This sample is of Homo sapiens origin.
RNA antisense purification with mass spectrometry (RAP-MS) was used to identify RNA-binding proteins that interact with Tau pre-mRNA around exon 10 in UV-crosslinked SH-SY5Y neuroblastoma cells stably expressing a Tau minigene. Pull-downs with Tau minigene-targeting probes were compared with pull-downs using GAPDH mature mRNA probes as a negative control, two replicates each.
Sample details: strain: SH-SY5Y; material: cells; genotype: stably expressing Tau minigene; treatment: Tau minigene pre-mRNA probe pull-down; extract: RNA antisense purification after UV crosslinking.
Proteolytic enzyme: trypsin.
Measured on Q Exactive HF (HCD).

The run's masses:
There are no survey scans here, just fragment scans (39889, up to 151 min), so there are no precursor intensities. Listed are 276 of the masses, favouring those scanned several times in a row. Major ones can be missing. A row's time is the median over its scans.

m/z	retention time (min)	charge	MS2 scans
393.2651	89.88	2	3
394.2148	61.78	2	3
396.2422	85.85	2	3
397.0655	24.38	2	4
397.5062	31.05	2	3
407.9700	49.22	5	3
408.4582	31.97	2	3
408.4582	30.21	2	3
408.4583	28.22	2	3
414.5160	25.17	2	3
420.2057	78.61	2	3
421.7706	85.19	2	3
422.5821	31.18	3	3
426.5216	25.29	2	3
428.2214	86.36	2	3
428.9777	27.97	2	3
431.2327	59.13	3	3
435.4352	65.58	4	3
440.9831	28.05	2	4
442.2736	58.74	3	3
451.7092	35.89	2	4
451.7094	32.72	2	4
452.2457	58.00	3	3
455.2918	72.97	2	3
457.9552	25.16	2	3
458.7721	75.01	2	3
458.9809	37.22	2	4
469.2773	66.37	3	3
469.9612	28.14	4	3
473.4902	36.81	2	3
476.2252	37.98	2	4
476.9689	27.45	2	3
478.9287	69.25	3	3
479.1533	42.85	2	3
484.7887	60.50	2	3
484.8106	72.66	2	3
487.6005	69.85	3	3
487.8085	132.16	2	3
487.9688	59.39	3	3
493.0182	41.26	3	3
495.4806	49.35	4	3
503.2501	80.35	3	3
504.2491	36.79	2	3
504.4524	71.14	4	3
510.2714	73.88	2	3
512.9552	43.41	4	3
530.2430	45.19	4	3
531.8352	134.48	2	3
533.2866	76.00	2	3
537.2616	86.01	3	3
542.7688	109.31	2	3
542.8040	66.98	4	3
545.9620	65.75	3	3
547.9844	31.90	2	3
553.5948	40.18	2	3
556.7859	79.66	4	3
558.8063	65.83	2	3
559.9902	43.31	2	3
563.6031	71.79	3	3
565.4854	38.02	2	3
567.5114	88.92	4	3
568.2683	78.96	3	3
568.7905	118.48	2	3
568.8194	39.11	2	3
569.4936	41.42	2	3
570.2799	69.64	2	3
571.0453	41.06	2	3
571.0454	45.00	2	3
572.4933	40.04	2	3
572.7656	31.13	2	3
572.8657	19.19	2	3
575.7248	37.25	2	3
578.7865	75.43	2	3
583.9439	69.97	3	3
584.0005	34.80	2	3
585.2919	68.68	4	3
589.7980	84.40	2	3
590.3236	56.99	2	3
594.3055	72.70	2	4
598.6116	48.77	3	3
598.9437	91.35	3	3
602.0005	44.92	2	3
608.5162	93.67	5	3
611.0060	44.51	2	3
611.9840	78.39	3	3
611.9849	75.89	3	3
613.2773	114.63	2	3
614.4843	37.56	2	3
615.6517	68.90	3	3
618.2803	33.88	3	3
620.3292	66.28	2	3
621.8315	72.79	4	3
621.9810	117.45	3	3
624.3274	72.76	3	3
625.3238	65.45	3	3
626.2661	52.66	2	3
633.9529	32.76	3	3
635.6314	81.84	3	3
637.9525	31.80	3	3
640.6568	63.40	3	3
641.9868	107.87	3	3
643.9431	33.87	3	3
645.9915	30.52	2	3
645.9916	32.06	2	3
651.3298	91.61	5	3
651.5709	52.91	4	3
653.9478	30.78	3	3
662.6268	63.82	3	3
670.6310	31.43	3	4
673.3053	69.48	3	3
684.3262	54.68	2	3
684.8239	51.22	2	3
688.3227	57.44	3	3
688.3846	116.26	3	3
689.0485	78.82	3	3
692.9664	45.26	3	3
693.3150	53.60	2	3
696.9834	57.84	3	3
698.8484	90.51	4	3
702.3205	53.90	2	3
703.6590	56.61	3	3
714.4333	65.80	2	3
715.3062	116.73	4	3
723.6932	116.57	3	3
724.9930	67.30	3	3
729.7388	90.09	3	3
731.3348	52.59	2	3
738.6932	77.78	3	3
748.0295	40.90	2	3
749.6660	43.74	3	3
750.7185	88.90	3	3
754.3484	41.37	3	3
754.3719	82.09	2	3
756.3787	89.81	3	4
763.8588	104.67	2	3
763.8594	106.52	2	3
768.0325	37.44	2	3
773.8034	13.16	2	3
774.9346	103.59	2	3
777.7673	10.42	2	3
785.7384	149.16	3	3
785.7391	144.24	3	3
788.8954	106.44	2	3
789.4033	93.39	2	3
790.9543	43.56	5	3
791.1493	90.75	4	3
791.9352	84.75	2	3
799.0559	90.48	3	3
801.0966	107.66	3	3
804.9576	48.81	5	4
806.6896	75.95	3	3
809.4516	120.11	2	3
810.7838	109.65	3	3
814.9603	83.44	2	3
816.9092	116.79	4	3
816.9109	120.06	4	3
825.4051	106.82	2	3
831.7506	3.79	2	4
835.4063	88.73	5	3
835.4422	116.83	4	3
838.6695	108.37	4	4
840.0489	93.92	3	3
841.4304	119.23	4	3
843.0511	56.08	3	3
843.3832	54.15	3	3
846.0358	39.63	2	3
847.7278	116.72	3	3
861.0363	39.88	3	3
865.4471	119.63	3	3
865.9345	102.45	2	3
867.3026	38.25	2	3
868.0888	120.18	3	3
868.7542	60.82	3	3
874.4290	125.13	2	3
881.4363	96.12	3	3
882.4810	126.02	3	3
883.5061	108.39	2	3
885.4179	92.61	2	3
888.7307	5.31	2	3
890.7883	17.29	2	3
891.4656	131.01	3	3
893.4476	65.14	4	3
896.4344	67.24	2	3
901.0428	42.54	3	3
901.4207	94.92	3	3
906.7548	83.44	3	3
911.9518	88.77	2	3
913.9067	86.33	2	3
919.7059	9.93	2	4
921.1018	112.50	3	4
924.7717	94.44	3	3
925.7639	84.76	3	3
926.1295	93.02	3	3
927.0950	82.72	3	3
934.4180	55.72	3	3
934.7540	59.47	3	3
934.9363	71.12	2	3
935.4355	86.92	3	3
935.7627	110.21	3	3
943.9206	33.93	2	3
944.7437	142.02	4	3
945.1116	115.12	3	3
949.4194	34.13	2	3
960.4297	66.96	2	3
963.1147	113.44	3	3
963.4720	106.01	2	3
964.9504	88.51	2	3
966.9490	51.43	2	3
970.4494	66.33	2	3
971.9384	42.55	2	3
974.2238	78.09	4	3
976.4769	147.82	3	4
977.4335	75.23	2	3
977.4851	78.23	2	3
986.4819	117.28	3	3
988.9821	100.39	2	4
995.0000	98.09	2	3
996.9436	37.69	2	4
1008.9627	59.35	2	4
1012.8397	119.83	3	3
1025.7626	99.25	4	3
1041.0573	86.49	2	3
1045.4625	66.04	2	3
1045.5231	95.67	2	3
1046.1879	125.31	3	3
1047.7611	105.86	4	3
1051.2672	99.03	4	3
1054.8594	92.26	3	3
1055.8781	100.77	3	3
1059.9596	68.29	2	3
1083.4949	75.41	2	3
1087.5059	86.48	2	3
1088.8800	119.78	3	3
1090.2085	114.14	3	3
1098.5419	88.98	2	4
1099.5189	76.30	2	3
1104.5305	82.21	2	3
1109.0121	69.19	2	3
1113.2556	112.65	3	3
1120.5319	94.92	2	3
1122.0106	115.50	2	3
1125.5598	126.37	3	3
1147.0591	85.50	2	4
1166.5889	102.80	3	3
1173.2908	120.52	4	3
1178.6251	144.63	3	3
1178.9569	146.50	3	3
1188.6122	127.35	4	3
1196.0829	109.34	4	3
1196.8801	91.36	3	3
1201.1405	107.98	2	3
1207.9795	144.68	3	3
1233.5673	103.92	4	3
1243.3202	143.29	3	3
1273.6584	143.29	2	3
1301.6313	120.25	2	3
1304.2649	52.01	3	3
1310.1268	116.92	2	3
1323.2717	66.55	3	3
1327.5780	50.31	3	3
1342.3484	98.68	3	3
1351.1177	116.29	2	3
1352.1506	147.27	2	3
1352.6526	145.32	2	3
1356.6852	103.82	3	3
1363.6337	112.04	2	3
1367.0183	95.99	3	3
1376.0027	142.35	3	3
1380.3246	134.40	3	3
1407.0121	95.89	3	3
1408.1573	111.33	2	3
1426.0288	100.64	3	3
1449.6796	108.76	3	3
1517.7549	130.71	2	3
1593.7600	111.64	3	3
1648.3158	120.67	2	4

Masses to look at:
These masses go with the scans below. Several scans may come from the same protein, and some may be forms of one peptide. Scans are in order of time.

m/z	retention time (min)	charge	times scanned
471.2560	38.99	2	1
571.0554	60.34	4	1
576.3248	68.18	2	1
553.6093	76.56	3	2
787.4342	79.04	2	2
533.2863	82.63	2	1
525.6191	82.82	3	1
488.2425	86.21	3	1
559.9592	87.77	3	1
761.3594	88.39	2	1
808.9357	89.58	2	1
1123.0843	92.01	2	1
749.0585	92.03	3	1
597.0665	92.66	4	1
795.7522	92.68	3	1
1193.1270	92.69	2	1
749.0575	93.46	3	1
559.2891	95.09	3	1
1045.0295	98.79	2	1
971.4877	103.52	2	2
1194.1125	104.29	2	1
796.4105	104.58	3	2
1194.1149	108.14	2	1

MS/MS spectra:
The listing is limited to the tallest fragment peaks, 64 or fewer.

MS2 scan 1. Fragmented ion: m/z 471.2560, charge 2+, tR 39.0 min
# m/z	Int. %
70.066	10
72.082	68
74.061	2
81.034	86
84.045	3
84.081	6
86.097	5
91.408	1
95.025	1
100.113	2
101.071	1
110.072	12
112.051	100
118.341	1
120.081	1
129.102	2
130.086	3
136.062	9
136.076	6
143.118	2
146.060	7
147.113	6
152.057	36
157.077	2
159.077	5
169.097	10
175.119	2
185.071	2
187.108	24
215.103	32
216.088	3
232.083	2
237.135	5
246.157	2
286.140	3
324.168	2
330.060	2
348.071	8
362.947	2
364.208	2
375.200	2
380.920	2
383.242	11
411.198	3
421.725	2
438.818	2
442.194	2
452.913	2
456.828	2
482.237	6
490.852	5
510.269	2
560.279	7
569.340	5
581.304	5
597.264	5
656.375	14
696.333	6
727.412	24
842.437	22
Leading candidate: VDASSVHVK - 99%
From: Propionyl-CoA carboxylase alpha chain, mitochondrial (PCCA, P05165)
Annotation:
immonium V	72.08
immonium K-NH3	84.08
immonium H	110.07
y(1)-H2O	129.10
y(1)-NH3	130.09
y(1)	147.11
a(2)	187.11
b(2)	215.10
b(3)	286.14
SVH internal	324.17
y(7)++	364.21
y(3)	383.24
SSVH internal	411.20
y(8)++	421.73
b(5)-H2O	442.19
y(5)	569.34
y(6)	656.38
b(7)	696.33
y(7)	727.41
y(8)	842.44

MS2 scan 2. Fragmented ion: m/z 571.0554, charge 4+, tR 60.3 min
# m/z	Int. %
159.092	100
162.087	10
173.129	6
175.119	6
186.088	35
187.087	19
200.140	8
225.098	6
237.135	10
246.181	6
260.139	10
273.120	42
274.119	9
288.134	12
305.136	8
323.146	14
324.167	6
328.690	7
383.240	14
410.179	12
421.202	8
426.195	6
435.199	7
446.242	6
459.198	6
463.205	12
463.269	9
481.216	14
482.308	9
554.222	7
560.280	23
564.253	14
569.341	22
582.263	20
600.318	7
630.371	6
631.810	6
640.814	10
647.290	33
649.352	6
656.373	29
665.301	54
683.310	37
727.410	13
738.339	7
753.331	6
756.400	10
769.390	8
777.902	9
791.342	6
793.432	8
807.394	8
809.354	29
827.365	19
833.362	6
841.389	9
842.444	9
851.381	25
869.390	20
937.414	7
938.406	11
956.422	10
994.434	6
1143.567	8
Relative to scan 1, the neutral mass is about 1339.70 Da heavier. Shared peaks include that scan's y(3), y(5), y(6), y(7) and y(8).
Leading candidate: KM(ox)GIK(carb)TVAIHSDVDASSVHVK - 60%; alternatively K(carb)M(ox)GIKTVAIHSDVDASSVHVK - 15%
The site of the modification is ambiguous.
From: Propionyl-CoA carboxylase alpha chain, mitochondrial (PCCA, P05165), if the peptide is right
Annotation under the best match:
y(2)	246.18
y(6)++	328.69
y(3)	383.24
b(4)	446.24
y(4)	482.31
y(5)	569.34
b(5)-NH3	600.32
y(12)-H2O++	631.81
y(12)++	640.81
y(6)	656.37
y(7)	727.41
b(14)-NH3++	769.39
b(14)++	777.90
y(8)	842.44
y(11)	1143.57

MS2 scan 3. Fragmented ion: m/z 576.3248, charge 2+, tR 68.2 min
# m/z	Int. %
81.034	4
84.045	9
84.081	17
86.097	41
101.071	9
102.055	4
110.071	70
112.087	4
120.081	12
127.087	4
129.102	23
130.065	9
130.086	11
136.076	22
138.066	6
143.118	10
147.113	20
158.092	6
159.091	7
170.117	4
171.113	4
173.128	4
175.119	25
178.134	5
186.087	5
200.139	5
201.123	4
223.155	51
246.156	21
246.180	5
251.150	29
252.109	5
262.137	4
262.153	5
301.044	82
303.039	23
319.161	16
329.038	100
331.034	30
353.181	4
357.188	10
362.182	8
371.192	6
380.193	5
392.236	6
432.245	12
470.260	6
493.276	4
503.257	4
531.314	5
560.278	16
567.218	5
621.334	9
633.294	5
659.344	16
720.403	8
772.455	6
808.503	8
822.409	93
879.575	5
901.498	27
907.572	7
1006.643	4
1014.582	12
Leading candidate: HIEIQVLGDK - 99%
From: Propionyl-CoA carboxylase alpha chain, mitochondrial (PCCA, P05165)
Annotation:
immonium E-H2O	84.05
immonium K-NH3	84.08
immonium L/I	86.10
immonium Q	101.07
immonium E	102.06
immonium H	110.07
y(1)-H2O	129.10
y(1)-NH3	130.09
y(1)	147.11
a(2)	223.16
b(2)	251.15
y(2)	262.14
y(3)	319.16
EIQ-H2O internal	353.18
b(3)-H2O	362.18
EIQ internal	371.19
b(3)	380.19
y(4)	432.25
EIQV internal	470.26
b(4)	493.28
y(5)	531.31
b(5)	621.33
b(6)	720.40
y(7)	772.46
y(8)	901.50
y(9)	1014.58

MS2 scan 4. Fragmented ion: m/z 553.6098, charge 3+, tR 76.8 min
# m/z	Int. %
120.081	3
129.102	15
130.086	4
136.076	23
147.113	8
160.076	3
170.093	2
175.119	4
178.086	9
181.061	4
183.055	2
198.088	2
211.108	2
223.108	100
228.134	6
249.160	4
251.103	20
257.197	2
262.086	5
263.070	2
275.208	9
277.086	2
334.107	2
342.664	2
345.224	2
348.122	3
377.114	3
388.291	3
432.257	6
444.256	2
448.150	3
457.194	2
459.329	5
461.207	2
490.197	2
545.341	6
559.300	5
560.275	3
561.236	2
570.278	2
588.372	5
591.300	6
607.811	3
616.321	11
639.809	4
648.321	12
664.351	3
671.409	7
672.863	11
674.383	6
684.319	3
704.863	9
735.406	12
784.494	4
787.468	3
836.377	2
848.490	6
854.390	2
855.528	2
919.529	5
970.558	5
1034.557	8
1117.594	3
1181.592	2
Leading candidate: SYLNM(ox)DAIM(ox)EAIKK - 99%
From: Propionyl-CoA carboxylase alpha chain, mitochondrial (PCCA, P05165)
Annotation:
y(1)-H2O	129.10
y(1)-NH3	130.09
immonium Y	136.08
y(1)	147.11
a(2)	223.11
LN internal	228.13
b(2)	251.10
y(2)-H2O	257.20
NM(ox) internal	262.09
M(ox)D internal	263.07
y(2)	275.21
M(ox)E internal	277.09
M(ox)DA internal	334.11
M(ox)EA internal	348.12
NM(ox)D internal	377.11
y(3)	388.29
NM(ox)DA internal	448.15
y(4)	459.33
b(4)-NH3	461.21
LNM(ox)D internal	490.20
y(10)-CH4SO++	559.30
y(5)	588.37
y(10)++	591.30
y(11)-CH4SO++	616.32
y(11)-NH3++	639.81
y(11)++	648.32
y(6)-CH4SO	671.41
y(12)-CH4SO++	672.86
y(12)++	704.86
y(6)	735.41
y(7)-CH4SO	784.49
y(7)	848.49
y(8)-CH4SO	855.53
y(8)	919.53
y(9)-CH4SO	970.56
y(9)	1034.56
y(10)-CH4SO	1117.59
y(10)	1181.59

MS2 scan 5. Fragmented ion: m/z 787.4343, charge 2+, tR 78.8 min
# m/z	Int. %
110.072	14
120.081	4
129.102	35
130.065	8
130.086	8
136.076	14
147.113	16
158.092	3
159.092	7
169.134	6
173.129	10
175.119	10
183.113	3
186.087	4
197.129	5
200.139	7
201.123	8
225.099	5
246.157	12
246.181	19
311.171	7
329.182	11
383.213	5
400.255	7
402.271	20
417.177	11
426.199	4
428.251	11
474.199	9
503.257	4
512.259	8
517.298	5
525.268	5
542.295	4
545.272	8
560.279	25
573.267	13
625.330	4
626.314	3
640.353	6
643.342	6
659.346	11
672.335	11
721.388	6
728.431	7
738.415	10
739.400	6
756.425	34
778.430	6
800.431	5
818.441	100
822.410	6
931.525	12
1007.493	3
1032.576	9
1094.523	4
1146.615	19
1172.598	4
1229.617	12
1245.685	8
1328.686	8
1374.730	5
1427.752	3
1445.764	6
Leading candidate: KAEVNTIPGFDGVVK - 99%
From: Propionyl-CoA carboxylase alpha chain, mitochondrial (PCCA, P05165)
Annotation:
immonium F	120.08
y(1)-H2O	129.10
y(1)-NH3	130.09
y(1)	147.11
b(2)-NH3	183.11
b(2)	200.14
y(2)	246.18
b(3)-H2O	311.17
b(3)	329.18
a(4)	400.26
y(4)	402.27
PGFD internal	417.18
b(4)	428.25
PGFDG internal	474.20
y(5)	517.30
b(5)-NH3	525.27
b(5)	542.30
PGFDGV internal	573.27
b(6)-H2O	625.33
b(6)-NH3	626.31
b(6)	643.34
y(7)	721.39
a(7)	728.43
b(7)-H2O	738.42
b(7)-NH3	739.40
b(7)	756.43
precursor-H2O++	778.43
y(8)-H2O	800.43
y(8)	818.44
y(9)	931.53
y(10)	1032.58
y(11)	1146.62
b(11)	1172.60
b(12)	1229.62
y(12)	1245.69
b(13)	1328.69
y(13)	1374.73
b(14)	1427.75
y(14)	1445.76

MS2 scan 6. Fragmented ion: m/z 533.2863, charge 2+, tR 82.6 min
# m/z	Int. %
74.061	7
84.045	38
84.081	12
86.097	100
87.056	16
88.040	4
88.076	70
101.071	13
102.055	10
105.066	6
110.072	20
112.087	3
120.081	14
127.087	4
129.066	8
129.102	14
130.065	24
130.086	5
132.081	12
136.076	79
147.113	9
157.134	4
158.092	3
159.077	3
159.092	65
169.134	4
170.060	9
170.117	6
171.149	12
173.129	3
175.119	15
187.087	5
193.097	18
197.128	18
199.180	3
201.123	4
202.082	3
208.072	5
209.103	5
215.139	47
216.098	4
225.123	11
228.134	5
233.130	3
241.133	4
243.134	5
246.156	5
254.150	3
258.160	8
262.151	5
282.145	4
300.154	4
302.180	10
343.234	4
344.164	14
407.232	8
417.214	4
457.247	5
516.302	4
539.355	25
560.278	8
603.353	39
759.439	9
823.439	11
Leading candidate: EIGYPVM(ox)IK - 99%
From: Propionyl-CoA carboxylase alpha chain, mitochondrial (PCCA, P05165)
Annotation:
immonium E-H2O	84.05
immonium K-NH3	84.08
immonium L/I	86.10
a(1)	102.06
y(1)-H2O	129.10
y(1)-NH3	130.09
immonium Y	136.08
y(1)	147.11
a(2)	215.14
b(2)-H2O	225.12
b(2)	243.13
b(3)-H2O	282.15
b(3)	300.15
y(5)++	302.18
y(3)-CH4SO	343.23
PVM(ox) internal	344.16
y(3)	407.23
GYPV internal	417.21
PVM(ox)I internal	457.25
y(5)-CH4SO	539.36
y(5)	603.35
y(7)-CH4SO	759.44
y(7)	823.44

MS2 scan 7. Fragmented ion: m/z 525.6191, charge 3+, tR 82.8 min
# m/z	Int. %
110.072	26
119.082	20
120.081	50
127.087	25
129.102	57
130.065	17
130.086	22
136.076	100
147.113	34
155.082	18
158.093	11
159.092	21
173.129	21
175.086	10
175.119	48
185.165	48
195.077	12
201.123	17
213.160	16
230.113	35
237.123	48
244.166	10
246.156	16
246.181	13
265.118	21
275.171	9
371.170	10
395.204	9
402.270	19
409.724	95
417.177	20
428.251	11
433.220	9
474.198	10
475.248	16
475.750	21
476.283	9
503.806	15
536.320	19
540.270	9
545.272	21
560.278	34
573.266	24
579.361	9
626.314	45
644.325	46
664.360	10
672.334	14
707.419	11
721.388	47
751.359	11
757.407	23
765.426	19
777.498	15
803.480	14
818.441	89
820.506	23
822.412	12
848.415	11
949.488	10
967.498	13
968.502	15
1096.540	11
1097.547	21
Against scan 5, this peptide measures about 0.98 Da heavier. The peaks in common include scan 5's b(4), y(1), y(2), y(4), y(7) and y(8). Moved by the same mass: that scan's b(6) to 644.33, b(7) to 757.41.
Leading candidate: KAEVN(deam)TIPGFDGVVK - 95%
From: Propionyl-CoA carboxylase alpha chain, mitochondrial (PCCA, P05165)
Annotation:
immonium F	120.08
y(1)-H2O	129.10
y(1)-NH3	130.09
y(1)	147.11
y(3)++	173.13
y(2)	246.18
y(4)	402.27
y(8)++	409.72
PGFD internal	417.18
b(4)	428.25
PGFDG internal	474.20
PGFDGV internal	573.27
b(6)-H2O	626.31
b(6)	644.33
y(6)	664.36
y(7)	721.39
b(7)	757.41
y(8)	818.44

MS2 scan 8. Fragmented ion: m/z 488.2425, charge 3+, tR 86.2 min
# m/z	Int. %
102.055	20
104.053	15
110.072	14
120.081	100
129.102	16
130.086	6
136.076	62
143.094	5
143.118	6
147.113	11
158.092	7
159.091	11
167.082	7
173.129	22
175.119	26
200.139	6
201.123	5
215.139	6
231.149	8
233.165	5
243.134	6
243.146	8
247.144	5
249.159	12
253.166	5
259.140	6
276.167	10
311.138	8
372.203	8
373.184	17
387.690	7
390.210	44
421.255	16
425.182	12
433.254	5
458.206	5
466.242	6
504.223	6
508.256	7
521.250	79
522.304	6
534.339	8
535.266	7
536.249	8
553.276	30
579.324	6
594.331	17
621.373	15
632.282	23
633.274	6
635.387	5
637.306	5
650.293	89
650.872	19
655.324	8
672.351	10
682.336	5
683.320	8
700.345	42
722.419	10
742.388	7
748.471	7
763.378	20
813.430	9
Leading candidate: KNFYFLEMNTR - 99%
From: Propionyl-CoA carboxylase alpha chain, mitochondrial (PCCA, P05165)
Annotation:
immonium E	102.06
immonium M	104.05
immonium F	120.08
immonium Y	136.08
y(1)-NH3	158.09
y(1)	175.12
LE-CO internal	215.14
LE internal	243.13
b(2)	243.15
y(2)-NH3	259.14
y(2)	276.17
FY internal	311.14
b(3)-H2O	372.20
b(3)-NH3	373.18
b(3)	390.21
NFY internal	425.18
FYF internal	458.21
y(4)-NH3	504.22
y(4)	521.25
b(4)-H2O	535.27
b(4)-NH3	536.25
b(4)	553.28
y(5)-H2O	632.28
y(5)	650.29
a(5)	672.35
b(5)-H2O	682.34
b(5)-NH3	683.32
b(5)	700.35
y(6)	763.38
b(6)	813.43

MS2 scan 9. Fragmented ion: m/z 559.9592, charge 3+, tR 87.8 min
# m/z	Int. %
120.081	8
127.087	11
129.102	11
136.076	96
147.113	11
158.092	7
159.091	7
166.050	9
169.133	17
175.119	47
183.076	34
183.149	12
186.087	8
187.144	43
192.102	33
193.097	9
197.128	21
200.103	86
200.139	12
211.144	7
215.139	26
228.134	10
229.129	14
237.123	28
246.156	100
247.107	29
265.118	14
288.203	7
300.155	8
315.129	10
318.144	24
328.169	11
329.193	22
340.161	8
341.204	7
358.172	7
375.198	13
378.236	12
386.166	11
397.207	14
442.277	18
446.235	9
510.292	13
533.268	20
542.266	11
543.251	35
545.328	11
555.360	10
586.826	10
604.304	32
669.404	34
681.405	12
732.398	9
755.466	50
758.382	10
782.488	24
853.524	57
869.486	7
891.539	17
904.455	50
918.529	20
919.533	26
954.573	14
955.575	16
Leading candidate: unassigned

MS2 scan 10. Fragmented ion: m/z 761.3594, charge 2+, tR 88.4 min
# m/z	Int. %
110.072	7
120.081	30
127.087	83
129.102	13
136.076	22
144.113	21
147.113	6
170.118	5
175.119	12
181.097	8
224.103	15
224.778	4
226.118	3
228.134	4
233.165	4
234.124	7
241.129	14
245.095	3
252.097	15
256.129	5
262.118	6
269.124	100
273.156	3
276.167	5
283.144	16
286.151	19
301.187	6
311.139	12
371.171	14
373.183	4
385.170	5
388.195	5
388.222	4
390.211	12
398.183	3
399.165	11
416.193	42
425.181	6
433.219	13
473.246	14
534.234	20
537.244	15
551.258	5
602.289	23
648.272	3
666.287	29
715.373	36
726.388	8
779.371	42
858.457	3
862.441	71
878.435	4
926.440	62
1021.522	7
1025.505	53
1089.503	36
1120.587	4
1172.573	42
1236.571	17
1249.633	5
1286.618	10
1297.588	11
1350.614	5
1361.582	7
Leading candidate: K(carb)NFYFLEM(ox)NTR - 90%
From: Propionyl-CoA carboxylase alpha chain, mitochondrial (PCCA, P05165)
Annotation:
immonium F	120.08
immonium Y	136.08
a(1)	144.11
y(1)	175.12
NF-CO internal	234.12
NF internal	262.12
b(2)-NH3	269.12
y(2)	276.17
FY-CO internal	283.14
b(2)	286.15
FY internal	311.14
y(3)-NH3	373.18
y(3)	390.21
b(3)-NH3	416.19
NFY internal	425.18
b(3)	433.22
y(4)-CH4SO	473.25
y(4)	537.24
y(5)-CH4SO	602.29
y(5)-H2O	648.27
y(5)	666.29
y(6)-CH4SO	715.37
y(6)	779.37
y(7)-CH4SO	862.44
y(7)	926.44
y(8)-CH4SO	1025.51
y(8)	1089.50
y(9)-CH4SO	1172.57
y(9)	1236.57
y(10)-CH4SO	1286.62
y(10)	1350.61

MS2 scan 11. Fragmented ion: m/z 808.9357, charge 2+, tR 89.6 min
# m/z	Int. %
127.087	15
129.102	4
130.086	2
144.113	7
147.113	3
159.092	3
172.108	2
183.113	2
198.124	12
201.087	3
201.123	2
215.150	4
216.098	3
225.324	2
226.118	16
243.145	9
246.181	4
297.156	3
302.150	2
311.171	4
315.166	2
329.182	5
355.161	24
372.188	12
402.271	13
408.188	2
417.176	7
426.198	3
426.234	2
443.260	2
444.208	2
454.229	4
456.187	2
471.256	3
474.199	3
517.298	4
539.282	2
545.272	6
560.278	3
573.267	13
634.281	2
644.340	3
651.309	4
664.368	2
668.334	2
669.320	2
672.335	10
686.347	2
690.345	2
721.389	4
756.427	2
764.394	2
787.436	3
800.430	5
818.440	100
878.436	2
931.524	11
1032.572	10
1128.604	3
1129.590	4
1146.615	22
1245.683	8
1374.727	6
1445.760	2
Against scan 5, the neutral mass is about 43.00 Da heavier. Recurring here: scan 5's y(7), y(8), y(9), y(10), y(11), y(12), y(13) and y(14). Moved by the same mass: scan 5's b(2) to 243.15, b(3) to 372.19, b(4) to 471.26, b(6) to 686.35.
Leading candidate: K(carb)AEVNTIPGFDGVVK - 90%
From: Propionyl-CoA carboxylase alpha chain, mitochondrial (PCCA, P05165)
Annotation:
y(1)-H2O	129.10
y(1)-NH3	130.09
a(1)	144.11
y(1)	147.11
AE internal	201.09
a(2)	215.15
NT internal	216.10
b(2)-NH3	226.12
b(2)	243.15
y(2)	246.18
VNT-H2O internal	297.16
PGF internal	302.15
NTI-H2O internal	311.17
VNT internal	315.17
NTI internal	329.18
b(3)-NH3	355.16
b(3)	372.19
y(4)	402.27
PGFD internal	417.18
NTIP internal	426.23
a(4)	443.26
EVNT internal	444.21
b(4)-NH3	454.23
b(4)	471.26
PGFDG internal	474.20
y(5)	517.30
PGFDGV internal	573.27
y(6)	664.37
b(6)-H2O	668.33
b(6)-NH3	669.32
b(6)	686.35
y(7)	721.39
y(8)	818.44
y(9)	931.52
y(10)	1032.57
y(11)-H2O	1128.60
y(11)-NH3	1129.59
y(11)	1146.62
y(12)	1245.68
y(13)	1374.73
y(14)	1445.76

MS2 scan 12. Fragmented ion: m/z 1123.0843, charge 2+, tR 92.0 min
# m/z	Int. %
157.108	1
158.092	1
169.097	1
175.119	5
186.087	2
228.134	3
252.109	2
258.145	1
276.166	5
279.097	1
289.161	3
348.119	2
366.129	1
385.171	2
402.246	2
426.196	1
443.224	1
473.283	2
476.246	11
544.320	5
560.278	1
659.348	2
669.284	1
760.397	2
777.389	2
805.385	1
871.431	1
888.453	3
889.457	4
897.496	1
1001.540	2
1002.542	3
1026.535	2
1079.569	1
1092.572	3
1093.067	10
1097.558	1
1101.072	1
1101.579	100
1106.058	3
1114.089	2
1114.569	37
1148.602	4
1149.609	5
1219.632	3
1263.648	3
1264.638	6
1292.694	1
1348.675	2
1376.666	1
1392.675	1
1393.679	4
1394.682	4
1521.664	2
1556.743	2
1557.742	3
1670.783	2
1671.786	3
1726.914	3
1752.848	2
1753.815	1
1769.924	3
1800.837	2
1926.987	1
Leading candidate: RNQK(carb)VVEEAPSIFLDAETR - 35%
From: Propionyl-CoA carboxylase alpha chain, mitochondrial (PCCA, P05165), if the peptide is right
Annotation:
y(1)-H2O	157.11
y(1)-NH3	158.09
y(1)	175.12
y(2)	276.17
EAPS internal	385.17
y(4)	476.25
b(7)	897.50
b(8)	1026.54
b(9)-H2O	1079.57
b(9)	1097.56
precursor-H2O++	1114.09
precursor-NH3++	1114.57
y(10)	1148.60
y(10) isotope	1149.61
y(11)	1219.63
b(11)-H2O	1263.65
b(11)-NH3	1264.64
y(12)	1348.68
b(15)	1769.92

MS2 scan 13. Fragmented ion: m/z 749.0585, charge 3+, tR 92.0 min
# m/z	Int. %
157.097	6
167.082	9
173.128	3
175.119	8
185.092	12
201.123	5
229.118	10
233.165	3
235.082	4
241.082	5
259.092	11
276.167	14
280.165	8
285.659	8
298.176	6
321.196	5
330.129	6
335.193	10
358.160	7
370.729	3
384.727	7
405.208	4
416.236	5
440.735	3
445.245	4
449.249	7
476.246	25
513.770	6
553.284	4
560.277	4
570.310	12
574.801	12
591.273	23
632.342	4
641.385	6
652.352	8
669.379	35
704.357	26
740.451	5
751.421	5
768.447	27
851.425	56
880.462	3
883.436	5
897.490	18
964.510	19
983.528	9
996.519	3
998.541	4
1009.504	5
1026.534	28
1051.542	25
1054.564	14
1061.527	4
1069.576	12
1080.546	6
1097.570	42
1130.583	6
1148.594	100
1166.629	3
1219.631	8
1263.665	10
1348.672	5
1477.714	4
Leading candidate: RNQK(carb)VVEEAPSIFLDAETR - 80%; alternatively (carb)-RNQKVVEEAPSIFLDAETR - 10%
The site of the modification is ambiguous.
From: Propionyl-CoA carboxylase alpha chain, mitochondrial (PCCA, P05165)
Annotation under the best match:
PS-CO internal	157.10
PS-H2O internal	167.08
SI-CO internal	173.13
y(1)	175.12
PS internal	185.09
SI internal	201.12
VE internal	229.12
EE-H2O internal	241.08
EE internal	259.09
y(2)	276.17
PSI-H2O internal	280.17
b(4)++	285.66
PSI internal	298.18
EEA internal	330.13
b(5)++	335.19
VEE internal	358.16
b(6)++	384.73
y(3)	405.21
b(7)-NH3++	440.74
PSIF internal	445.25
b(7)++	449.25
y(4)	476.25
b(8)++	513.77
b(4)-NH3	553.28
b(4)	570.31
y(10)++	574.80
y(5)	591.27
a(5)	641.39
b(5)-NH3	652.35
b(5)	669.38
y(6)	704.36
a(6)	740.45
b(6)-NH3	751.42
b(6)	768.45
y(7)	851.43
b(7)-NH3	880.46
b(7)	897.49
y(8)	964.51
a(8)	998.54
b(8)-NH3	1009.50
b(8)	1026.53
y(9)	1051.54
a(9)	1069.58
b(9)-NH3	1080.55
b(9)	1097.57
y(10)-H2O	1130.58
y(10)	1148.59
y(11)	1219.63
y(12)	1348.67
y(13)	1477.71

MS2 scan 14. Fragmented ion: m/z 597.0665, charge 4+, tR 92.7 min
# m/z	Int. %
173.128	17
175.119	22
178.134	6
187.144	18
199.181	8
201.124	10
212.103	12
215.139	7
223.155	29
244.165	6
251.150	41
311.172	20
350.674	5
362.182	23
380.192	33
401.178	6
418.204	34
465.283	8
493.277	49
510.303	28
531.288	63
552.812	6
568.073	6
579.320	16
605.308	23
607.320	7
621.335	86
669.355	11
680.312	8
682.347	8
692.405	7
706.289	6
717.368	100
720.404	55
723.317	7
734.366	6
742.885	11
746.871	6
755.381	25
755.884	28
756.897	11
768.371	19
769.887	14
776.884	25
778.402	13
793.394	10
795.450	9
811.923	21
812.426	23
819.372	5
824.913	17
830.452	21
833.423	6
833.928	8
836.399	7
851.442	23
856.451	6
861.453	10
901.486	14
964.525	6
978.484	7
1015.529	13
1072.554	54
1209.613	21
Compared with scan 3, this peptide measures about 1233.60 Da heavier. The peaks in common include scan 3's b(2), b(3), b(4), b(5) and b(6).
Leading candidate: HIEIQVLGDK(carb)HGNALWLNER - 65%
From: Propionyl-CoA carboxylase alpha chain, mitochondrial (PCCA, P05165), if the peptide is right
Annotation:
y(1)	175.12
a(2)	223.16
b(2)	251.15
b(5)++	311.17
y(5)-NH3++	350.67
b(3)-H2O	362.18
b(3)	380.19
y(3)-NH3	401.18
y(3)	418.20
a(4)	465.28
b(4)	493.28
y(4)	531.29
y(10)++	605.31
b(5)	621.34
y(17)+++	669.36
y(11)-NH3++	682.35
a(6)	692.41
y(5)	717.37
b(6)	720.40
b(13)-NH3++	734.37
b(13)++	742.89
y(13)-NH3++	768.37
b(14)-NH3++	769.89
y(13)++	776.88
b(14)++	778.40
y(14)-NH3++	824.91
y(6)	830.45
y(14)++	833.42
y(14)++ isotope	833.93
y(7)	901.49
y(8)	1015.53
y(9)	1072.55
y(10)	1209.61

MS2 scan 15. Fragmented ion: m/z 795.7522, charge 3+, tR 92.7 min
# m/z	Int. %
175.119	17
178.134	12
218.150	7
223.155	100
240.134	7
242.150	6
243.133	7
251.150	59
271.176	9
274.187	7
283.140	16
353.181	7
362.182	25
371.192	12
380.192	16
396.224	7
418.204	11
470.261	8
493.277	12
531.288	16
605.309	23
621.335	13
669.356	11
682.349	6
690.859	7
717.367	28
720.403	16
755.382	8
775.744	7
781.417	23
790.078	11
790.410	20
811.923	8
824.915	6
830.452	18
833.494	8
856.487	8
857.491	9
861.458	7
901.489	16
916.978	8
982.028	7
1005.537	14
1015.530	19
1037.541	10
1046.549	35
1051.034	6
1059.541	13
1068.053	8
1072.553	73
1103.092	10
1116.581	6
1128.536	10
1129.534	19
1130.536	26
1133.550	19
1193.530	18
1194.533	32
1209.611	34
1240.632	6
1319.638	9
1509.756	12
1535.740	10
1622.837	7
Compared with scan 3, this peptide measures about 1233.60 Da heavier. Shared peaks include scan 3's b(2), b(3), b(4), b(5) and b(6).
Leading candidate: HIEIQVLGDK(carb)HGNALWLNER - 90%
From: Propionyl-CoA carboxylase alpha chain, mitochondrial (PCCA, P05165)
Annotation:
y(1)	175.12
a(2)	223.16
IQ internal	242.15
IE internal	243.13
b(2)	251.15
EIQ-H2O internal	353.18
b(3)-H2O	362.18
EIQ internal	371.19
b(3)	380.19
y(3)	418.20
EIQV internal	470.26
b(4)	493.28
y(4)	531.29
y(10)++	605.31
b(5)	621.34
y(17)+++	669.36
y(11)-NH3++	682.35
y(11)++	690.86
y(5)	717.37
b(6)	720.40
precursor-NH3+++	790.08
precursor-NH3+++ isotope	790.41
y(14)-NH3++	824.92
y(6)	830.45
b(7)	833.49
y(7)	901.49
b(9)	1005.54
y(8)	1015.53
y(18)-NH3++	1059.54
y(18)++	1068.05
y(9)	1072.55
y(10)	1209.61
y(13)-NH3	1535.74

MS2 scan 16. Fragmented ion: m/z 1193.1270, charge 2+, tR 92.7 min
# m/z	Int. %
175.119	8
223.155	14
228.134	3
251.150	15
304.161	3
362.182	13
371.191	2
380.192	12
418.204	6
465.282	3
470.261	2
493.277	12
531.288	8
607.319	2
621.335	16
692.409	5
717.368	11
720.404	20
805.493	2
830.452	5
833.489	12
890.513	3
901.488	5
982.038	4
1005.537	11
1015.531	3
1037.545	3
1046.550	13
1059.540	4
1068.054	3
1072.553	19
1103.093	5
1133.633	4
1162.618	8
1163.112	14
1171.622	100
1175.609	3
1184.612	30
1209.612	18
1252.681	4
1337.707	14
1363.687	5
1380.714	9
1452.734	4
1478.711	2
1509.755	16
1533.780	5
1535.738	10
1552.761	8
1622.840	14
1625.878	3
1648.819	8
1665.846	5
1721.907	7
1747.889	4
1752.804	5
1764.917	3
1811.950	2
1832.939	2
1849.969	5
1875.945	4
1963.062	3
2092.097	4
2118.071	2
Same neutral mass as scan 15, in a different charge state and at about the same time. Recurring here: that scan's y(4), y(5), y(6), y(7), y(8), y(9), y(10) and y(18)++.
Leading candidate: HIEIQVLGDK(carb)HGNALWLNER - 90%
From: Propionyl-CoA carboxylase alpha chain, mitochondrial (PCCA, P05165)
Annotation:
y(1)	175.12
a(2)	223.16
QV internal	228.13
b(2)	251.15
y(2)	304.16
b(3)-H2O	362.18
EIQ internal	371.19
b(3)	380.19
y(3)	418.20
a(4)	465.28
EIQV internal	470.26
b(4)	493.28
y(4)	531.29
b(5)	621.34
a(6)	692.41
y(5)	717.37
b(6)	720.40
a(7)	805.49
y(6)	830.45
b(7)	833.49
b(8)	890.51
y(7)	901.49
b(9)	1005.54
y(8)	1015.53
y(18)-NH3++	1059.54
y(18)++	1068.05
y(9)	1072.55
precursor-NH3++	1184.61
y(10)	1209.61
y(11)-NH3	1363.69
y(11)	1380.71
y(12)-NH3	1478.71
y(13)-NH3	1535.74
y(13)	1552.76
y(14)-NH3	1648.82
y(14)	1665.85
y(15)-NH3	1747.89
y(15)	1764.92
y(16)-NH3	1875.95
y(18)-NH3	2118.07

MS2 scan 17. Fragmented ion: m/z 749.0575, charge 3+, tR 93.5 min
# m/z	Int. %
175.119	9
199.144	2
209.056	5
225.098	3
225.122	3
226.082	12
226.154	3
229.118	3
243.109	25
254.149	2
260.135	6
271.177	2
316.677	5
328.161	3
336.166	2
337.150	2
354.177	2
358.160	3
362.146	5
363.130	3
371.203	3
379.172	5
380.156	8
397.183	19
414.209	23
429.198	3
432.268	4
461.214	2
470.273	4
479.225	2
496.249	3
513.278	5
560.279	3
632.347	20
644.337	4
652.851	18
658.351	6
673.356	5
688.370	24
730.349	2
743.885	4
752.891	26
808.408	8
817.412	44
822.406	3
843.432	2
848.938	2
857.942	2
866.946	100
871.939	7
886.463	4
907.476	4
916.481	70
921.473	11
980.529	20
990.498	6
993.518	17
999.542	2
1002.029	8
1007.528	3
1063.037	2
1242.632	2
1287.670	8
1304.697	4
Leading candidate: NQK(carb)VVEEAPSIFLDAETRR - 90%
From: Propionyl-CoA carboxylase alpha chain, mitochondrial (PCCA, P05165)
Annotation:
y(1)	175.12
VV internal	199.14
b(2)-H2O	225.10
b(2)-NH3	226.08
VE internal	229.12
b(2)	243.11
K(carb)V internal	271.18
y(5)++	316.68
VEE internal	358.16
b(3)-NH3	397.18
b(3)	414.21
VEEA internal	429.20
y(3)	432.27
b(4)-NH3	496.25
b(4)	513.28
y(5)	632.35
y(11)-NH3++	644.34
y(11)++	652.85
PSIFLD internal	673.36
y(12)++	688.37
y(6)-NH3	730.35
y(13)-H2O++	743.89
y(13)++	752.89
y(14)-H2O++	808.41
y(14)++	817.41
y(7)-NH3	843.43
y(15)-H2O++	857.94
y(15)++	866.95
y(16)-H2O++	907.48
y(16)++	916.48
y(8)-NH3	990.50
y(17)-NH3++	993.52
y(17)++	1002.03
y(8)	1007.53
y(11)-NH3	1287.67
y(11)	1304.70

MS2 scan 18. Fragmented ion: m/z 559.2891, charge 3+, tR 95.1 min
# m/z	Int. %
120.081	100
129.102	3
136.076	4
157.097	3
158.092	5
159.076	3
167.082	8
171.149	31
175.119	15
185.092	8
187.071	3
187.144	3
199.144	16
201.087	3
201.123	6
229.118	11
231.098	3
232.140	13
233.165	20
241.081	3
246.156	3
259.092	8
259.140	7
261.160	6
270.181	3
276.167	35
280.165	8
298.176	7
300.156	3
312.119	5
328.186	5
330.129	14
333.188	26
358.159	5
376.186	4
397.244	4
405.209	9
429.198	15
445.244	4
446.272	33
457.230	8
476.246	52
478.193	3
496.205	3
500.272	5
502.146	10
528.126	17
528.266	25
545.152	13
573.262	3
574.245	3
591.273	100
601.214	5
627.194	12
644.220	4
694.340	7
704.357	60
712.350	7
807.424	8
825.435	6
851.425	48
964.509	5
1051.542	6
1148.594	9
Leading candidate: VVEEAPSIFLDAETR - 99%
From: Propionyl-CoA carboxylase alpha chain, mitochondrial (PCCA, P05165)
Annotation:
immonium F	120.08
PS-CO internal	157.10
y(1)-NH3	158.09
DA-CO internal	159.08
PS-H2O internal	167.08
a(2)	171.15
y(1)	175.12
PS internal	185.09
DA internal	187.07
b(2)	199.14
EA internal	201.09
SI internal	201.12
VE internal	229.12
ET internal	231.10
IF-CO internal	233.17
EE-H2O internal	241.08
EE internal	259.09
y(2)-NH3	259.14
IF internal	261.16
y(2)	276.17
PSI-H2O internal	280.17
PSI internal	298.18
LDA internal	300.16
EEA-H2O internal	312.12
b(3)	328.19
EEA internal	330.13
VEE internal	358.16
FLD internal	376.19
y(3)	405.21
VEEA internal	429.20
PSIF internal	445.24
b(4)	457.23
y(4)	476.25
a(5)	500.27
b(5)	528.27
y(5)-H2O	573.26
y(5)-NH3	574.25
y(5)	591.27
b(7)-H2O	694.34
y(6)	704.36
b(7)	712.35
b(8)-H2O	807.42
b(8)	825.44
y(7)	851.43
y(8)	964.51
y(9)	1051.54
y(10)	1148.59

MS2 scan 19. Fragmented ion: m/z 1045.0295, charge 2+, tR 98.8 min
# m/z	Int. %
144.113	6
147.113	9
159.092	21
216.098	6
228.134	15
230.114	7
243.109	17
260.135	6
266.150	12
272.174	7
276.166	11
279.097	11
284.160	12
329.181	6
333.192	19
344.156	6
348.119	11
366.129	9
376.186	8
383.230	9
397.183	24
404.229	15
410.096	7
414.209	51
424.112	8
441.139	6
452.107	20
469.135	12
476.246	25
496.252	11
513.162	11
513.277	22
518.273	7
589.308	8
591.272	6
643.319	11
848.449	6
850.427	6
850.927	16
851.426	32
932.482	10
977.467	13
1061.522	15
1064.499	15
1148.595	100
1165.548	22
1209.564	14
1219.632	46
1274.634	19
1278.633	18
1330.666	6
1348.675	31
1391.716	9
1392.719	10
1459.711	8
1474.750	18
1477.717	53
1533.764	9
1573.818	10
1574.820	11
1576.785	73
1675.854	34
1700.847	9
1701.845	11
Relative to scan 17, this peptide measures about 156.11 Da lighter. The peaks in common include scan 17's b(2), b(3) and b(4). Shifted by that mass: scan 17's y(3) to 276.17 (y(2) here), y(5) to 476.25 (y(4) here), y(8) to 851.43 (y(7) here), y(11) to 1148.60 (y(10) here).
Leading candidate: NQK(carb)VVEEAPSIFLDAETR - 90%
From: Propionyl-CoA carboxylase alpha chain, mitochondrial (PCCA, P05165)
Annotation:
b(2)	243.11
y(2)	276.17
FLD internal	376.19
b(3)-NH3	397.18
b(3)	414.21
y(4)	476.25
b(4)-NH3	496.25
b(4)	513.28
y(5)	591.27
y(7)	851.43
y(10)	1148.60
y(11)	1219.63
y(12)-H2O	1330.67
y(12)	1348.68
y(13)-H2O	1459.71
y(13)	1477.72
y(14)	1576.79
y(15)	1675.85

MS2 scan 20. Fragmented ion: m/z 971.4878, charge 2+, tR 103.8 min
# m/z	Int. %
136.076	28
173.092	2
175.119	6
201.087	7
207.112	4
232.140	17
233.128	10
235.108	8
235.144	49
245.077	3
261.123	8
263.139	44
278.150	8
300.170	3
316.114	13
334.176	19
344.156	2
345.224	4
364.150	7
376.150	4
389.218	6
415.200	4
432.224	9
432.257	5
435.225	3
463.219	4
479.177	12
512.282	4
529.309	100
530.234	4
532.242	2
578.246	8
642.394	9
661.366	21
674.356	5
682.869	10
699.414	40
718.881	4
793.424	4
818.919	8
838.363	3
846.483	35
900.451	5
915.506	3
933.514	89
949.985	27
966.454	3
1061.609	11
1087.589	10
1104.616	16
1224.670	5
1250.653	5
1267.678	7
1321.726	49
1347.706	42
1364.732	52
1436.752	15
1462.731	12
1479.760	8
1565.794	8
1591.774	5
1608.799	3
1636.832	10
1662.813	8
Leading candidate: VYAEDPYK(carb)SFGLPSIGR - 90%
From: Propionyl-CoA carboxylase alpha chain, mitochondrial (PCCA, P05165)
Annotation:
immonium Y	136.08
AE-CO internal	173.09
y(1)	175.12
AE internal	201.09
YA-CO internal	207.11
y(2)	232.14
PY-CO internal	233.13
YA internal	235.11
a(2)	235.14
ED internal	245.08
PY internal	261.12
b(2)	263.14
AED internal	316.11
b(3)	334.18
y(3)	345.22
YAE internal	364.15
DPY internal	376.15
PYK(carb) internal	432.22
y(4)	432.26
a(4)	435.23
b(4)	463.22
YAED internal	479.18
y(5)-NH3	512.28
y(5)	529.31
b(5)	578.25
y(6)	642.39
y(12)-NH3++	674.36
y(12)++	682.87
y(7)	699.41
b(7)	838.36
y(8)	846.48
y(9)-H2O	915.51
y(9)	933.51
y(10)-NH3	1087.59
y(10)	1104.62
y(11)-NH3	1250.65
y(11)	1267.68
y(12)-NH3	1347.71
y(12)	1364.73
y(13)-NH3	1462.73
y(13)	1479.76
y(14)-NH3	1591.77
y(14)	1608.80
y(15)-NH3	1662.81

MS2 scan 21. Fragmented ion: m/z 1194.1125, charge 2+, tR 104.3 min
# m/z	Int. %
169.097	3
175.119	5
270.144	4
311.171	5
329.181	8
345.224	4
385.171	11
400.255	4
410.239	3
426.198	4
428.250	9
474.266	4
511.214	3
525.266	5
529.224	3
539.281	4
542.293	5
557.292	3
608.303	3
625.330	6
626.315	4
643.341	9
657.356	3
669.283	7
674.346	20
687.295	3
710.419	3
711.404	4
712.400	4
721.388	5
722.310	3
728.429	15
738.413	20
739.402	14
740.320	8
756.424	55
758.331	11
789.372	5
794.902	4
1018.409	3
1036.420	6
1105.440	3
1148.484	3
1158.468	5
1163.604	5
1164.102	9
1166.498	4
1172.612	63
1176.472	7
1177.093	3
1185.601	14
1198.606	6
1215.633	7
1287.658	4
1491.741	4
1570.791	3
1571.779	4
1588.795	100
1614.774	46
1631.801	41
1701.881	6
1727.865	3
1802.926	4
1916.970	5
Leading candidate: no reliable match

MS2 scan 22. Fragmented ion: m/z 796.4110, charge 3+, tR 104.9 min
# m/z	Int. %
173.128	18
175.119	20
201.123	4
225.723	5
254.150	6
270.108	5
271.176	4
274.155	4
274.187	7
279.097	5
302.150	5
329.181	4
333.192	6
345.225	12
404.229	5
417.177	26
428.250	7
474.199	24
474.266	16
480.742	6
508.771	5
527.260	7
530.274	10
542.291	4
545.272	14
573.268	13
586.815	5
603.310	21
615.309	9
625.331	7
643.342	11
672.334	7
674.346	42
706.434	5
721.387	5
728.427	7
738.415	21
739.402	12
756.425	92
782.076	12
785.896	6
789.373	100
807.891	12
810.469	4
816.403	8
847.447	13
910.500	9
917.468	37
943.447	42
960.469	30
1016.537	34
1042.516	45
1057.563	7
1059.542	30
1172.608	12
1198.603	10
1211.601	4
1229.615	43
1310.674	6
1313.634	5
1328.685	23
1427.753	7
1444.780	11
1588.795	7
Compared with scan 5, this peptide measures about 813.36 Da heavier. Shared peaks include that scan's b(3), b(4), b(5), b(6), b(7), b(12), b(13) and b(14). Moved by the same mass: that scan's y(1) to 960.47 (y(8) here), y(2) to 1059.54 (y(9) here).
Leading candidate: KAEVNTIPGFDGVVK(carb)DAEEAVR - 90%
From: Propionyl-CoA carboxylase alpha chain, mitochondrial (PCCA, P05165)
Annotation:
y(1)	175.12
VK(carb) internal	271.18
y(2)	274.19
PGF internal	302.15
b(3)	329.18
y(3)	345.23
PGFD internal	417.18
b(4)	428.25
PGFDG internal	474.20
y(4)	474.27
y(8)++	480.74
y(9)++	530.27
b(5)	542.29
PGFDGV internal	573.27
y(5)	603.31
b(12)++	615.31
b(6)-H2O	625.33
b(6)	643.34
y(6)	674.35
a(7)	728.43
b(7)-H2O	738.42
b(7)-NH3	739.40
b(7)	756.43
y(7)	789.37
y(15)-NH3++	807.89
y(15)++	816.40
b(9)	910.50
y(8)-NH3	943.45
y(8)	960.47
y(9)-NH3	1042.52
b(10)	1057.56
y(9)	1059.54
y(11)-NH3	1198.60
b(12)-H2O	1211.60
b(12)	1229.62
b(13)-H2O	1310.67
y(12)-NH3	1313.63
b(13)	1328.69
b(14)	1427.75

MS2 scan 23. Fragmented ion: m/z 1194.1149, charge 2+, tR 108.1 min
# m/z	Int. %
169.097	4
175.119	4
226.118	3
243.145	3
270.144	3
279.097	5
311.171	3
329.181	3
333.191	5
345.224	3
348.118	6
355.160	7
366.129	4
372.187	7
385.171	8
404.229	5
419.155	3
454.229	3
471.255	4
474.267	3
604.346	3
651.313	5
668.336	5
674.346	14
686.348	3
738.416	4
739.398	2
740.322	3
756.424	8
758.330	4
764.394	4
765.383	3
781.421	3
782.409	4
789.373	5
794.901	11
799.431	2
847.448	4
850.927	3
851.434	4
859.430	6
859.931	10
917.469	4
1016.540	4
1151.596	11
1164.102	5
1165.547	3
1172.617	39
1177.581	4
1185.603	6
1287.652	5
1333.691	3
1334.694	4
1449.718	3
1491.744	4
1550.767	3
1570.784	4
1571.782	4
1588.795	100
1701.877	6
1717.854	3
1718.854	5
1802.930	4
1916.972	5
Same neutral mass as scan 22, in a different charge state, but 3 min later. A modification may sit on another residue here, which would move the fragments between the two sites. The peaks in common include scan 22's y(1), y(3), y(4), y(6) and y(7).
Leading candidate: K(carb)AEVNTIPGFDGVVKDAEEAVR - 70%; alternatively (carb)-KAEVNTIPGFDGVVKDAEEAVR - 20%
The site of the modification is ambiguous.
From: Propionyl-CoA carboxylase alpha chain, mitochondrial (PCCA, P05165)
Annotation under the best match:
y(1)	175.12
b(2)-NH3	226.12
b(2)	243.15
NTI-H2O internal	311.17
NTI internal	329.18
y(3)	345.22
b(3)-NH3	355.16
b(3)	372.19
b(4)-NH3	454.23
b(4)	471.26
y(4)	474.27
b(6)-H2O	668.34
y(6)	674.35
b(6)	686.35
b(7)-H2O	781.42
b(7)-NH3	782.41
y(7)	789.37
y(15)++	794.90
b(7)	799.43
y(8)	917.47
y(9)	1016.54
y(11)	1172.62
precursor-NH3++	1185.60
y(12)	1287.65
y(14)	1491.74
y(15)-H2O	1570.78
y(15)-NH3	1571.78
y(15)	1588.80
y(16)	1701.88
y(17)	1802.93
y(18)	1916.97

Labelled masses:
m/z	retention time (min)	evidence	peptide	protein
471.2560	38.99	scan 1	VDASSVHVK	PCCA
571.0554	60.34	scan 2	KM(ox)GIK(carb)TVAIHSDVDASSVHVK (uncertain)	PCCA, if the peptide is right
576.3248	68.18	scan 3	HIEIQVLGDK	PCCA
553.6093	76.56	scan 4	SYLNM(ox)DAIM(ox)EAIKK	PCCA
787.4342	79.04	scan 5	KAEVNTIPGFDGVVK	PCCA
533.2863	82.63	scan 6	EIGYPVM(ox)IK	PCCA
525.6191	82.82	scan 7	KAEVN(deam)TIPGFDGVVK	PCCA
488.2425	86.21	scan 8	KNFYFLEMNTR	PCCA
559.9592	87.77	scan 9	no label	-
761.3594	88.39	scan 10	K(carb)NFYFLEM(ox)NTR	PCCA
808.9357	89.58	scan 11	K(carb)AEVNTIPGFDGVVK	PCCA
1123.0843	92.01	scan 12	RNQK(carb)VVEEAPSIFLDAETR (only a guess)	PCCA, if the peptide is right
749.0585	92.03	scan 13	RNQK(carb)VVEEAPSIFLDAETR (site uncertain)	PCCA
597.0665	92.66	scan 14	HIEIQVLGDK(carb)HGNALWLNER (uncertain)	PCCA, if the peptide is right
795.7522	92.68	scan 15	HIEIQVLGDK(carb)HGNALWLNER	PCCA
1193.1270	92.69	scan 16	HIEIQVLGDK(carb)HGNALWLNER	PCCA
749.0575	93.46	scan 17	NQK(carb)VVEEAPSIFLDAETRR	PCCA
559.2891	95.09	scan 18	VVEEAPSIFLDAETR	PCCA
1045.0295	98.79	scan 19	NQK(carb)VVEEAPSIFLDAETR	PCCA
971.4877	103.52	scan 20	VYAEDPYK(carb)SFGLPSIGR	PCCA
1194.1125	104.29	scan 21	no label	-
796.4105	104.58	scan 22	KAEVNTIPGFDGVVK(carb)DAEEAVR	PCCA
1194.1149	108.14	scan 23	K(carb)AEVNTIPGFDGVVKDAEEAVR (site uncertain)	PCCA

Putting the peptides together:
- Scans 1, 3, 4, 5, 6, 7, 8, 10, 11, 13, 15, 16, 17, 18, 19, 20, 22 and 23: 13 peptides of Propionyl-CoA carboxylase alpha chain, mitochondrial (PCCA, P05165). These scans cover residues 96-104, 120-133, 186-207, 211-219, 269-288, 295-314, 343-353 and 400-416 of its 728 residues. Scans 2, 12 and 14 may belong here too.